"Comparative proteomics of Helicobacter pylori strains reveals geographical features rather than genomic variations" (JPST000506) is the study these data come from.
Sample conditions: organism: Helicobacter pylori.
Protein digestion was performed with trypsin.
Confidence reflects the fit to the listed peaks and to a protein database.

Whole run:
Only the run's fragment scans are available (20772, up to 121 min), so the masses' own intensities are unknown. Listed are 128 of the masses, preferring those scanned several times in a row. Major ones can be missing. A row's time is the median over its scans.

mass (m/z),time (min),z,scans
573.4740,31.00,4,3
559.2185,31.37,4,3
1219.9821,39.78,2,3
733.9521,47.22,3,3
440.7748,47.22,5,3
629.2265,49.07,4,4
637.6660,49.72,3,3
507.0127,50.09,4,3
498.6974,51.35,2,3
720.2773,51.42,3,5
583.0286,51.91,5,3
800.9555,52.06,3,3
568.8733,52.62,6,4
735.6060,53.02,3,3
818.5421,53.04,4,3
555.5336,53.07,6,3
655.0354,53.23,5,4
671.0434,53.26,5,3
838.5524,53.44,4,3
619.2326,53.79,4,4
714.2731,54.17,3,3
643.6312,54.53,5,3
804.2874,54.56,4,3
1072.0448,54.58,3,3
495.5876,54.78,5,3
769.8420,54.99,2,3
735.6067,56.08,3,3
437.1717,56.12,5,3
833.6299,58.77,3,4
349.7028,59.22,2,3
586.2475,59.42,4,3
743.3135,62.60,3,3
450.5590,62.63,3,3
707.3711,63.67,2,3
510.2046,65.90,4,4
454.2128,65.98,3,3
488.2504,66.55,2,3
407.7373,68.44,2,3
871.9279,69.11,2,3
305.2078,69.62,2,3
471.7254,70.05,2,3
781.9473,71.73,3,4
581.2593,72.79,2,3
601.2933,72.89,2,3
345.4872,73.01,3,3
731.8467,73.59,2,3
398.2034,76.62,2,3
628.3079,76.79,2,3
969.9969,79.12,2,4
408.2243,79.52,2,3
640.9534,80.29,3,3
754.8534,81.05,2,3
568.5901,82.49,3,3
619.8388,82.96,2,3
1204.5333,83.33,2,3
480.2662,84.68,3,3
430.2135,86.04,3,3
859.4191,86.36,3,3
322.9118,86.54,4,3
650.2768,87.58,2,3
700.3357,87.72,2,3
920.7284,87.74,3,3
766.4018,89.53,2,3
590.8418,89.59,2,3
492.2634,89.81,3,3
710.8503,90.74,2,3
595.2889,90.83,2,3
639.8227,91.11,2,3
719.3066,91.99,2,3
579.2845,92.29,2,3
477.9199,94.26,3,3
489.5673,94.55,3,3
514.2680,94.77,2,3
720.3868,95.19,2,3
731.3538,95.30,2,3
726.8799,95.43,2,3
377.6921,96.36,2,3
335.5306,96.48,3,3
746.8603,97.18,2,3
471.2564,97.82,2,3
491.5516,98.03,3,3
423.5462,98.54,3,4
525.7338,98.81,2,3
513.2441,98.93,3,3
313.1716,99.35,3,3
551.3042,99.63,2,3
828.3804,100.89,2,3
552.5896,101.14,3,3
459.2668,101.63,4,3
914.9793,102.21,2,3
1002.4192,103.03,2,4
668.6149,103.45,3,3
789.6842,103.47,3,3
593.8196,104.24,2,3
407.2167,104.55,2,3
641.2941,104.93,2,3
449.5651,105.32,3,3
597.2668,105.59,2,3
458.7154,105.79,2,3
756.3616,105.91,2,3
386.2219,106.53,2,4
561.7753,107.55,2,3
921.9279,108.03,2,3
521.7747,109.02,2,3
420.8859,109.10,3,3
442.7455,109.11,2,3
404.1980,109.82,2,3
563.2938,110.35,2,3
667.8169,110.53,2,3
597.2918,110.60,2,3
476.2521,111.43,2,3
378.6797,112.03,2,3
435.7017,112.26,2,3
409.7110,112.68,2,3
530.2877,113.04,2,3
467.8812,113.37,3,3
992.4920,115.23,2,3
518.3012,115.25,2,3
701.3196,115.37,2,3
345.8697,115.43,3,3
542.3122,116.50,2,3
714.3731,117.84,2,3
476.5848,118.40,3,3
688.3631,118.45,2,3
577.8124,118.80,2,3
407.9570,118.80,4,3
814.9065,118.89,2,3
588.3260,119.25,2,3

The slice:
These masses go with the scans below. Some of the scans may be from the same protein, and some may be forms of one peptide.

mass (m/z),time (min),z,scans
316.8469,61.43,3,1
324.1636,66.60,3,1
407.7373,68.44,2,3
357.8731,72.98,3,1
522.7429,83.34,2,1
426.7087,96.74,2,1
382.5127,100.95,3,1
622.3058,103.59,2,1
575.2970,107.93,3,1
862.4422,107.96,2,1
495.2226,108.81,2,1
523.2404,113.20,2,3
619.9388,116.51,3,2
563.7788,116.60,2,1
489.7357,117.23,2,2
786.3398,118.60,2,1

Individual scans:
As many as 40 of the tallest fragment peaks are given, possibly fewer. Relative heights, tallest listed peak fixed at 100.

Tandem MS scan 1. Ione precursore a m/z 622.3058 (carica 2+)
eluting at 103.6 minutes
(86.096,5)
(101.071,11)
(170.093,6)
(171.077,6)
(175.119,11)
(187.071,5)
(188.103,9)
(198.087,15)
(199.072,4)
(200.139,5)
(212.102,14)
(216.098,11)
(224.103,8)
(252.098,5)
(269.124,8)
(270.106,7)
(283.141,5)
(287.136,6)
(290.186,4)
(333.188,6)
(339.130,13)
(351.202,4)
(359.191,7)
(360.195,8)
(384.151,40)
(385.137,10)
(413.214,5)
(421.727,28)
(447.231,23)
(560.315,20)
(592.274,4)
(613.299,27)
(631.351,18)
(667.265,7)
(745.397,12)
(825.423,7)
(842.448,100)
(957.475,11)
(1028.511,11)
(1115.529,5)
Marked peaks: 86.096: imm L/I, 101.071: a1, 175.119: y1, 187.071: int(AD), 188.103: a2, 198.087: b2-H2O, 199.072: b2-NH3, 212.102: int(PN), 216.098: b2, 269.124: b3-H2O, 270.106: b3-NH3, 283.141: int(PNA), 287.136: b3, 333.188: y3, 384.151: b4-H2O, 385.137: b4-NH3, 413.214: y8-NH3++, 421.727: y8++, 447.231: y4, 560.315: y5, 613.299: prec-H2O++, 631.351: y6, 667.265: b7-NH3, 745.397: y7, 825.423: y8-NH3, 842.448: y8, 957.475: y9, 1028.511: y10
Rank 1: QSADPNAINSAR
Chance of being right: 99%
Source protein: a variant or close relative of Outer membrane protein (C2842_00145, A0AAC8MZ80)

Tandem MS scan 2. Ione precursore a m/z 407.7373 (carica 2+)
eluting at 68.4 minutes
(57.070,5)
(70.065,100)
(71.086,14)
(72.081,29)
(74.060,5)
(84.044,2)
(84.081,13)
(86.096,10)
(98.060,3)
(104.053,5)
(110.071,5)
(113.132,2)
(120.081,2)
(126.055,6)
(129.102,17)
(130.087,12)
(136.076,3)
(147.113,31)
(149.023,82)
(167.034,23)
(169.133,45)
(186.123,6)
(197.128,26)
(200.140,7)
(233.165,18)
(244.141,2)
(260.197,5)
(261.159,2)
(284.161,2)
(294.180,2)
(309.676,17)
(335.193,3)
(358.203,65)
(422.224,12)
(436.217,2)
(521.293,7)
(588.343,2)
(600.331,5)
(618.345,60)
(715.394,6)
Marked peaks: 70.065: imm P, 72.081: imm V, 74.060: imm T, 84.081: imm K-NH3, 129.102: y1-H2O, 130.087: y1-NH3, 147.113: y1, 169.133: a2, 197.128: b2, 284.161: int(PVS), 294.180: b3, 309.676: y6++, 335.193: y3, 358.203: y7++, 422.224: y4, 521.293: y5, 600.331: y6-H2O, 618.345: y6, 715.394: y7
Rank 1: VPPVSSTK
Chance of being right: 99%
Source protein: 3-oxoacyl-[acyl-carrier-protein] synthase 2 (EC547_02795, A0AB37UZL3)

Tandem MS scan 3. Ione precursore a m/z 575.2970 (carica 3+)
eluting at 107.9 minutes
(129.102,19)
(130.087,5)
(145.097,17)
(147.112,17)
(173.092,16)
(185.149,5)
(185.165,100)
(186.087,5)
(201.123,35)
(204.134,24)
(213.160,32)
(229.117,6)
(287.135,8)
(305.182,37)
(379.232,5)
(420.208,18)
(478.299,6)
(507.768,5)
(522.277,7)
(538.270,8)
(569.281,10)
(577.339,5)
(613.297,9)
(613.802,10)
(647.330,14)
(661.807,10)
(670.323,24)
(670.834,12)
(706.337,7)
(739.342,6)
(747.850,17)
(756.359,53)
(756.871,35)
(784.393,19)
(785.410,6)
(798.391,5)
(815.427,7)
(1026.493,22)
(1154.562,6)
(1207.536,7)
Marked peaks: 129.102: y1-H2O, 130.087: y1-NH3, 145.097: int(AT-CO), 147.112: y1, 173.092: int(AT), 185.165: a2, 186.087: int(NA), 201.123: int(LD-CO), 204.134: y2, 213.160: b2, 229.117: int(LD), 287.135: int(ATN), 305.182: y3, 420.208: y4, 613.297: y11++, 613.802: y11++ isotope, 647.330: y6, 661.807: y12-NH3++, 670.323: y12++, 747.850: y14-NH3++, 756.359: y14++, 784.393: y7, 1026.493: y9, 1154.562: y10
Rank 1: IVATNAQNQHNLDTGK
Chance of being right: 85%

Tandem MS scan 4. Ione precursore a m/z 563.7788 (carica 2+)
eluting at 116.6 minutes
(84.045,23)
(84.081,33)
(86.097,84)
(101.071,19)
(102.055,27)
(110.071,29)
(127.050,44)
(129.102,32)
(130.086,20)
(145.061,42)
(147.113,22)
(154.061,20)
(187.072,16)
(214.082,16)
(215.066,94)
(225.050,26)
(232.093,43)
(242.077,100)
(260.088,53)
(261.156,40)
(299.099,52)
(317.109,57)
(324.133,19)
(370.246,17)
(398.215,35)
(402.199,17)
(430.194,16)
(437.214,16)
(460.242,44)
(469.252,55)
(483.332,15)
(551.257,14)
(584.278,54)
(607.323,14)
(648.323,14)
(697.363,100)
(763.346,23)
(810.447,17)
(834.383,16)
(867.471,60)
Marked peaks: 84.081: imm K-NH3, 86.097: imm L/I, 110.071: imm H, 129.102: y1-H2O, 130.086: y1-NH3, 145.061: a1, 147.113: y1, 187.072: int(DA), 232.093: a2, 242.077: b2-H2O, 260.088: b2, 261.156: y2, 299.099: b3-H2O, 317.109: b3, 324.133: int(DAH), 398.215: y3, 402.199: a4, 430.194: b4, 437.214: int(LDAH), 469.252: y4, 584.278: y5, 697.363: y6, 810.447: y7, 867.471: y8
Rank 1: (cam)-DSGILDAHNK
Chance of being right: 60%
Alternatives: D(cam)SGILDAHNK 15%
Same sequence; the site is what is uncertain.
Source protein: 3-oxoacyl-[acyl-carrier-protein] synthase 2 (EC547_02795, A0AB37UZL3), if the peptide is right

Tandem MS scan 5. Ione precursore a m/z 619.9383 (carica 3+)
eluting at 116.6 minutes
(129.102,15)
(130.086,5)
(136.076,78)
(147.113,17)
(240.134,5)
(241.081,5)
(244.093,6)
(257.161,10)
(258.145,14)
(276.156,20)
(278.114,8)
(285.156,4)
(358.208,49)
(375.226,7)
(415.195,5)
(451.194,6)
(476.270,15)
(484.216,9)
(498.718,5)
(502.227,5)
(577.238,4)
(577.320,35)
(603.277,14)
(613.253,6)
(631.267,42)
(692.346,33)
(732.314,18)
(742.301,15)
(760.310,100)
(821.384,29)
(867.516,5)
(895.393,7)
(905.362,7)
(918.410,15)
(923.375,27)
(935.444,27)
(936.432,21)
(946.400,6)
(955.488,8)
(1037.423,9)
Marked peaks: 129.102: y1-H2O, 130.086: y1-NH3, 136.076: imm Y, 147.113: y1, 244.093: int(NQ(deam)), 258.145: y2-H2O, 276.156: y2, 278.114: int(YN), 375.226: y3, 415.195: b3, 476.270: y4, 484.216: b4-H2O, 502.227: b4, 577.320: y5, 603.277: a5, 613.253: b5-H2O, 631.267: b5, 692.346: y6, 732.314: a6, 742.301: b12++, 760.310: b6, 821.384: y7, 905.362: b7-H2O, 918.410: y8-NH3, 923.375: b7, 935.444: y8, 1037.423: b8
Rank 1: ERESEEYNQ(deam)DTTVEK
Chance of being right: 98%
Source protein: Penicillin-binding protein activator LpoB (lpoB, A0AB37UYN0)

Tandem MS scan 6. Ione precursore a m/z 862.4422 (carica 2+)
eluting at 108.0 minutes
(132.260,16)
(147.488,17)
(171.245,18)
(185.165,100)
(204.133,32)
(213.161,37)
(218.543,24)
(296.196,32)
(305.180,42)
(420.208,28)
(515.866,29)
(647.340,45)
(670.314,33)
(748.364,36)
The same neutral mass as scan 3, in a different charge state and at about the same time. Shared peaks include scan 3's b2, y2, y3, y4, y6 and y12++.
Marked peaks: 185.165: a2, 204.133: y2, 213.161: b2, 305.180: y3, 420.208: y4, 647.340: y6, 670.314: y12++
Rank 1: IVATNAQNQHNLDTGK
Chance of being right: 75%
Alternatives: IVTANAQNQHNLDTGK 10%
Another sequence also explains some of the peaks.

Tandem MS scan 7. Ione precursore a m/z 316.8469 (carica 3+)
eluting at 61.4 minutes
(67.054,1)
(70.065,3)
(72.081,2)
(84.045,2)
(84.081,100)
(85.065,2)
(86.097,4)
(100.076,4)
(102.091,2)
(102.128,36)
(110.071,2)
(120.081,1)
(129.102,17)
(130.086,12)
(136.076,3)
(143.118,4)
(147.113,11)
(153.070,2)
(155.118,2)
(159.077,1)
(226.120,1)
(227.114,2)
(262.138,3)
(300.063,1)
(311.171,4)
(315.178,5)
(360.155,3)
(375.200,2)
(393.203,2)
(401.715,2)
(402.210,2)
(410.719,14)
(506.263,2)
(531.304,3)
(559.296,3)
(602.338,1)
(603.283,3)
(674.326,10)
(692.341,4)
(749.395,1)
Marked peaks: 70.065: imm P, 84.081: imm K-NH3, 120.081: imm F, 129.102: y1-H2O, 130.086: y1-NH3, 147.113: y1, 262.138: y2, 311.171: prec-NH3+++, 315.178: int(ASR), 360.155: int(PFD), 375.200: y6++, 393.203: b7-NH3++, 401.715: b7++, 402.210: y7-NH3++, 410.719: y7++, 506.263: y4, 749.395: y6
Rank 1: KASRPFDK
Chance of being right: 99%
Source protein: 3-oxoacyl-[acyl-carrier-protein] synthase 2 (EC547_02795, A0AB37UZL3)

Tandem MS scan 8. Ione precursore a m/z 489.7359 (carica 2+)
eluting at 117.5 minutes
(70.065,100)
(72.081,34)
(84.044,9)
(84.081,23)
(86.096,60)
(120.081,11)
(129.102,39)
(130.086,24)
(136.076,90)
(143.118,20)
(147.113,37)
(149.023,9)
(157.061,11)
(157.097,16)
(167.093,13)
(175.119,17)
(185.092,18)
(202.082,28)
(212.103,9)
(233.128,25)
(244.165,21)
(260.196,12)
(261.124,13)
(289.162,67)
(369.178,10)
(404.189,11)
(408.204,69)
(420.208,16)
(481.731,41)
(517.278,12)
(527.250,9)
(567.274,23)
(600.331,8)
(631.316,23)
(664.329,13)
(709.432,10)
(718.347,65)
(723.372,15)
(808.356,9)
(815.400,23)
Marked peaks: 70.065: imm P, 86.096: imm L/I, 136.076: imm Y, 157.097: int(PS-CO), 175.119: y1, 185.092: int(PS), 202.082: int(SN), 233.128: a2, 261.124: b2, 289.162: y2, 404.189: y3, 408.204: y7++, 517.278: y4, 527.250: int(PSNLD), 631.316: y5, 718.347: y6, 815.400: y7
Rank 1: YPSNLDNR
Chance of being right: 99%
Source protein: Agmatine/peptidylarginine deiminase (HG562_00245, A0AAE7P5M7)

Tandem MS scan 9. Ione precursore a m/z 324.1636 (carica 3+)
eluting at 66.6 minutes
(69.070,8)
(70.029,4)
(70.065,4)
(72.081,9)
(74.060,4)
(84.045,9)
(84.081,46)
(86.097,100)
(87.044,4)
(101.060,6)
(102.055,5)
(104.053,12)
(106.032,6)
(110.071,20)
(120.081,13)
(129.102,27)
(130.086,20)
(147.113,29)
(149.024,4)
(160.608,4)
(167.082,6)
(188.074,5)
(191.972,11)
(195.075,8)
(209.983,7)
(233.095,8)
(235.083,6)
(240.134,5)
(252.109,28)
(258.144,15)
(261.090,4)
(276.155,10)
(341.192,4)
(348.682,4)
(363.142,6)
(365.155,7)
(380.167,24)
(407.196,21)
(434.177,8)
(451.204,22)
Marked peaks: 74.060: y1++, 84.045: imm E-H2O, 84.081: imm K-NH3, 86.097: imm L/I, 102.055: imm E, 104.053: imm M, 110.071: imm H, 129.102: y1-H2O, 130.086: y1-NH3, 147.113: y1, 233.095: int(ME-CO), 235.083: b2-NH3, 252.109: b2, 258.144: y2-H2O, 261.090: int(ME), 276.155: y2, 363.142: b3-NH3, 380.167: b3, 407.196: y3, 434.177: b4-NH3, 451.204: b4
Rank 1: NHQAIMEK
Chance of being right: 99%
Source protein: DUF342 domain-containing protein (HPATCC43504_01073, A0AAD1DD25)

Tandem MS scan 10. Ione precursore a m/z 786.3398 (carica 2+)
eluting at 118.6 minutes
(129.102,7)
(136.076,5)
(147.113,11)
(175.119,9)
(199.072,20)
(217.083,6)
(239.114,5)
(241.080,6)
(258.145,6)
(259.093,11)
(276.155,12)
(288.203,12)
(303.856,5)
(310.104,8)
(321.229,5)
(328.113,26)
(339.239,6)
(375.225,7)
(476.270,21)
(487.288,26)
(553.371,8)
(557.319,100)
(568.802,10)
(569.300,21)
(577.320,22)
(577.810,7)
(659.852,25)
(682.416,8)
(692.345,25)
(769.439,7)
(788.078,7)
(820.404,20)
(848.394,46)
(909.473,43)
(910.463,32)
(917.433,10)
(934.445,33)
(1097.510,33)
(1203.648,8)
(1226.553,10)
Compared with scan 5, this peptide measures about 286.13 Da lighter. The peaks in common include that scan's y1, y2, y3, y4, y5 and y6.
Marked peaks: 129.102: y1-H2O, 136.076: imm Y, 147.113: y1, 199.072: b2-H2O, 217.083: b2, 258.145: y2-H2O, 276.155: y2, 328.113: b3-H2O, 375.225: y3, 476.270: y4, 577.320: y5, 692.345: y6, 820.404: y7, 934.445: y8, 1097.510: y9, 1226.553: y10
Rank 1: ESEEYNQDTTVEK
Chance of being right: 99%
Source protein: Penicillin-binding protein activator LpoB (lpoB, A0AB37UYN0)

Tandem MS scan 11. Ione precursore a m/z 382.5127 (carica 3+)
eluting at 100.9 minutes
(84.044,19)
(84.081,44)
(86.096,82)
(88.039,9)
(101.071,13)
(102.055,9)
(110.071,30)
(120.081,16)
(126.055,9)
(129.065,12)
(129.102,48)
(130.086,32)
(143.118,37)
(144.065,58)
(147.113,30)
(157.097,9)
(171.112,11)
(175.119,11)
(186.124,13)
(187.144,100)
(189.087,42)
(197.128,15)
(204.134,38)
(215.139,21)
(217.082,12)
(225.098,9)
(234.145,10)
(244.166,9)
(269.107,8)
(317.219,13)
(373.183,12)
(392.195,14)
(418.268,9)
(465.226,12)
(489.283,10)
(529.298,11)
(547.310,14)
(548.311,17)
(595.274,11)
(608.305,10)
Marked peaks: 84.081: imm K-NH3, 88.039: a1, 110.071: imm H, 129.102: y1-H2O, 130.086: y1-NH3, 147.113: y1, 189.087: a2, 217.082: b2, 234.145: y2, 373.183: y6++, 465.226: y8++, 608.305: y5
Rank 1: DTPSHSWTSK
Chance of being right: 99%
Source protein: YifB family Mg chelatase-like AAA ATPase (RGC53_02545, A0AAW8XEB4)

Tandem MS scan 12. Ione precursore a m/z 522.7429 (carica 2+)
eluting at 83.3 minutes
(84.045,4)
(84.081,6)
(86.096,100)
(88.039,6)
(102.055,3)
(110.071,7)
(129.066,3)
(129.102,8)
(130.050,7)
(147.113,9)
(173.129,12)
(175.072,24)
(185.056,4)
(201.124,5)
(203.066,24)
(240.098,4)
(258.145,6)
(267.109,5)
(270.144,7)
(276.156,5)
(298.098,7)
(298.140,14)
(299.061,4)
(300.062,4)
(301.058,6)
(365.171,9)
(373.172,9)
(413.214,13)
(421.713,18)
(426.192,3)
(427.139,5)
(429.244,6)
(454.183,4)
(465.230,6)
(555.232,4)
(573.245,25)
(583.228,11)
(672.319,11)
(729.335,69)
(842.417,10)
Marked peaks: 84.045: imm E-H2O, 84.081: imm K-NH3, 86.096: imm L/I, 88.039: a1, 102.055: imm E, 110.071: imm H, 129.102: y1-H2O, 147.113: y1, 173.129: int(SL-CO), 175.072: a2, 185.056: b2-H2O, 201.124: int(SL), 203.066: b2, 258.145: y2-H2O, 267.109: int(HE), 276.156: y2, 298.098: int(C(cam)H), 298.140: b3-H2O, 365.171: y6++, 373.172: b4, 413.214: y3, 421.713: y7++, 427.139: int(C(cam)HE), 454.183: int(GVC(cam)H), 465.230: y8++, 555.232: y4-H2O, 573.245: y4, 672.319: y5, 729.335: y6, 842.417: y7
Rank 1: DSLGVC(cam)HEK
Chance of being right: 99%
Source protein: Outer membrane protein (C2842_00145, A0AAC8MZ80)

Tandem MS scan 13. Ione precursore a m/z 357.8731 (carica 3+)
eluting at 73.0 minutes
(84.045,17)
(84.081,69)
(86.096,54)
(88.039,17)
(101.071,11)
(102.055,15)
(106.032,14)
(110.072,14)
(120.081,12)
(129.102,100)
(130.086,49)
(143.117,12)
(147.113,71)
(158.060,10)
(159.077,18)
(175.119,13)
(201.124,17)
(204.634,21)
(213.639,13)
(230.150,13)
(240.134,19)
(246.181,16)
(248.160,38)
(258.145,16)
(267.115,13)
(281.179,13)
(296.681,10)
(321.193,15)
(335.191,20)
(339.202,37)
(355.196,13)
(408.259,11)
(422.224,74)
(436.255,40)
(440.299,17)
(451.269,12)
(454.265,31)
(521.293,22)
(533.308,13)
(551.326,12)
Compared with scan 2, the neutral mass is about 257.14 Da heavier. The peaks in common include that scan's y1, y3, y4 and y5. Moved by the same mass: that scan's b2 to 454.265 (b4 here).
Marked peaks: 84.045: imm E-H2O, 84.081: imm K-NH3, 102.055: a1, 129.102: y1-H2O, 130.086: y1-NH3, 147.113: y1, 230.150: a2, 240.134: b2-H2O, 248.160: y2, 258.145: b2, 335.191: y3, 339.202: b3-H2O, 422.224: y4, 436.255: b4-H2O, 454.265: b4, 521.293: y5, 533.308: b5-H2O
Rank 1: EKVPPVSSTK
Chance of being right: 99%
Source protein: 3-oxoacyl-[acyl-carrier-protein] synthase 2 (EC547_02795, A0AB37UZL3)

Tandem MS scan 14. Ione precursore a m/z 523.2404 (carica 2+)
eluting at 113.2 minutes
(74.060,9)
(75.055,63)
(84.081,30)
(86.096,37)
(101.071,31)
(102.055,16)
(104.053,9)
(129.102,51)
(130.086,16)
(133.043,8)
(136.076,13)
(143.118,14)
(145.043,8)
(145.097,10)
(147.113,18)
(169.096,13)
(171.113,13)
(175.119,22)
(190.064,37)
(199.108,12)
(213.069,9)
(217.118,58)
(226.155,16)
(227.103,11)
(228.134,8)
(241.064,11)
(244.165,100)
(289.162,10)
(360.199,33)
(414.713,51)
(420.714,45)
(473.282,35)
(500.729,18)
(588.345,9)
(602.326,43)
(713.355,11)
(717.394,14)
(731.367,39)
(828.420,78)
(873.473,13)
Marked peaks: 86.096: imm L/I, 102.055: imm E, 133.043: imm C(cam), 175.119: y1, 190.064: a1, 289.162: y2, 360.199: y3, 414.713: y7++, 473.282: y4, 602.326: y5, 713.355: y6-H2O, 731.367: y6, 828.420: y7
Rank 1: (cam)-C(cam)PEELANR
Chance of being right: 90%
Source protein: 3-oxoacyl-[acyl-carrier-protein] synthase 2 (EC547_02795, A0AB37UZL3)

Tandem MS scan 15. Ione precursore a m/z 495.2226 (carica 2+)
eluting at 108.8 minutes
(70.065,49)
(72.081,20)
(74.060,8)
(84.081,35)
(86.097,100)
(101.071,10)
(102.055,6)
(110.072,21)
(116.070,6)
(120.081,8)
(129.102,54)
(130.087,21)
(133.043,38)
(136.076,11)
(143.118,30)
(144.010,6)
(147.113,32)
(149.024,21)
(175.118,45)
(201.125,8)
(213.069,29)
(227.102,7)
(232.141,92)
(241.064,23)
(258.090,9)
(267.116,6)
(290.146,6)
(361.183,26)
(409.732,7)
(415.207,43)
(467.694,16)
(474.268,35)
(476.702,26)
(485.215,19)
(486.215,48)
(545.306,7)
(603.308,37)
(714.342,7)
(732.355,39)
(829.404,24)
Marked peaks: 70.065: imm P, 86.097: imm L/I, 102.055: imm E, 133.043: a1, 175.118: y1, 227.102: int(PE), 258.090: b2, 290.146: y2, 361.183: y3, 415.207: y7++, 474.268: y4, 486.215: prec-H2O++, 603.308: y5, 714.342: y6-H2O, 732.355: y6, 829.404: y7
Rank 1: C(cam)PEELAN(deam)R
Chance of being right: 99%
Source protein: 3-oxoacyl-[acyl-carrier-protein] synthase 2 (EC547_02795, A0AB37UZL3)

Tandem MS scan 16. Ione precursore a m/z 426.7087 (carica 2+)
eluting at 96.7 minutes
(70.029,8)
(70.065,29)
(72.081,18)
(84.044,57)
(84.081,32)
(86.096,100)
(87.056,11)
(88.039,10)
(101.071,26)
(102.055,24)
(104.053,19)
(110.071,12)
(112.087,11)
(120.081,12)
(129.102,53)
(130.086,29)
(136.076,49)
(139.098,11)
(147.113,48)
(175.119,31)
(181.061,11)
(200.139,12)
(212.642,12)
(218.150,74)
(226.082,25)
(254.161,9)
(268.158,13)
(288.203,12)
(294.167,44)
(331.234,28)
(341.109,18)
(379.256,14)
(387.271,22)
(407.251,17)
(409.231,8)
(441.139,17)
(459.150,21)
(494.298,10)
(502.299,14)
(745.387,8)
Marked peaks: 84.044: imm E-H2O, 84.081: imm K-NH3, 86.096: imm L/I, 87.056: imm N, 88.039: imm D, 102.055: a1, 129.102: y1-H2O, 130.086: y1-NH3, 136.076: imm Y, 147.113: y1, 200.139: y2-H2O, 218.150: y2, 226.082: b2-H2O, 331.234: y3, 341.109: b3-H2O, 494.298: y4
Rank 1: ENDYIAK
Chance of being right: 85%
Source protein: DUF342 domain-containing protein (HPATCC43504_01073, A0AAD1DD25)

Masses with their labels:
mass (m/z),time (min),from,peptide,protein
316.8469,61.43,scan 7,KASRPFDK,3-oxoacyl-[acyl-carrier-protein] synthase 2 (A0AB37UZL3)
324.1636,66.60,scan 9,NHQAIMEK,DUF342 domain-containing protein (A0AAD1DD25)
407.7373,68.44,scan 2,VPPVSSTK,3-oxoacyl-[acyl-carrier-protein] synthase 2 (A0AB37UZL3)
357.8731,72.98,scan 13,EKVPPVSSTK,3-oxoacyl-[acyl-carrier-protein] synthase 2 (A0AB37UZL3)
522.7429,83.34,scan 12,DSLGVC(cam)HEK,Outer membrane protein (A0AAC8MZ80)
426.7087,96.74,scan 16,ENDYIAK,DUF342 domain-containing protein (A0AAD1DD25)
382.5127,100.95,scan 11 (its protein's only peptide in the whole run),DTPSHSWTSK,YifB family Mg chelatase-like AAA ATPase (A0AAW8XEB4) (rests on one peptide)
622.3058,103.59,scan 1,QSADPNAINSAR,a variant or close relative of Outer membrane protein (A0AAC8MZ80)
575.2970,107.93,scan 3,IVATNAQNQHNLDTGK,-
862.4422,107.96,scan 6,IVATNAQNQHNLDTGK (uncertain),-
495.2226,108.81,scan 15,C(cam)PEELAN(deam)R,3-oxoacyl-[acyl-carrier-protein] synthase 2 (A0AB37UZL3)
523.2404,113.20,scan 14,(cam)-C(cam)PEELANR,3-oxoacyl-[acyl-carrier-protein] synthase 2 (A0AB37UZL3)
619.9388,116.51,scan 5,ERESEEYNQ(deam)DTTVEK,lpoB
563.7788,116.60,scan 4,(cam)-DSGILDAHNK (uncertain),"3-oxoacyl-[acyl-carrier-protein] synthase 2 (A0AB37UZL3), if the peptide is right"
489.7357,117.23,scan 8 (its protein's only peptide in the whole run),YPSNLDNR,Agmatine/peptidylarginine deiminase (A0AAE7P5M7) (rests on one peptide)
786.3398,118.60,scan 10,ESEEYNQDTTVEK,lpoB

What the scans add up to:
- Scans 1 and 12: 2 peptides of Outer membrane protein (C2842_00145, A0AAC8MZ80) or of its close relatives.
- Scans 2, 7, 13, 14 and 15: 4 peptides of 3-oxoacyl-[acyl-carrier-protein] synthase 2 (EC547_02795, A0AB37UZL3). These scans cover residues 96-103, 221-228 and 327-336 of its 412 residues. Scan 4 may belong here too.
- Scans 5 and 10: 2 peptides of Penicillin-binding protein activator LpoB (lpoB, A0AB37UYN0). These scans cover residues 134-148 of its 210 residues.
- Scans 9 and 16: 2 peptides of DUF342 domain-containing protein (HPATCC43504_01073, A0AAD1DD25). These scans cover residues 209-215 and 489-496 of its 614 residues.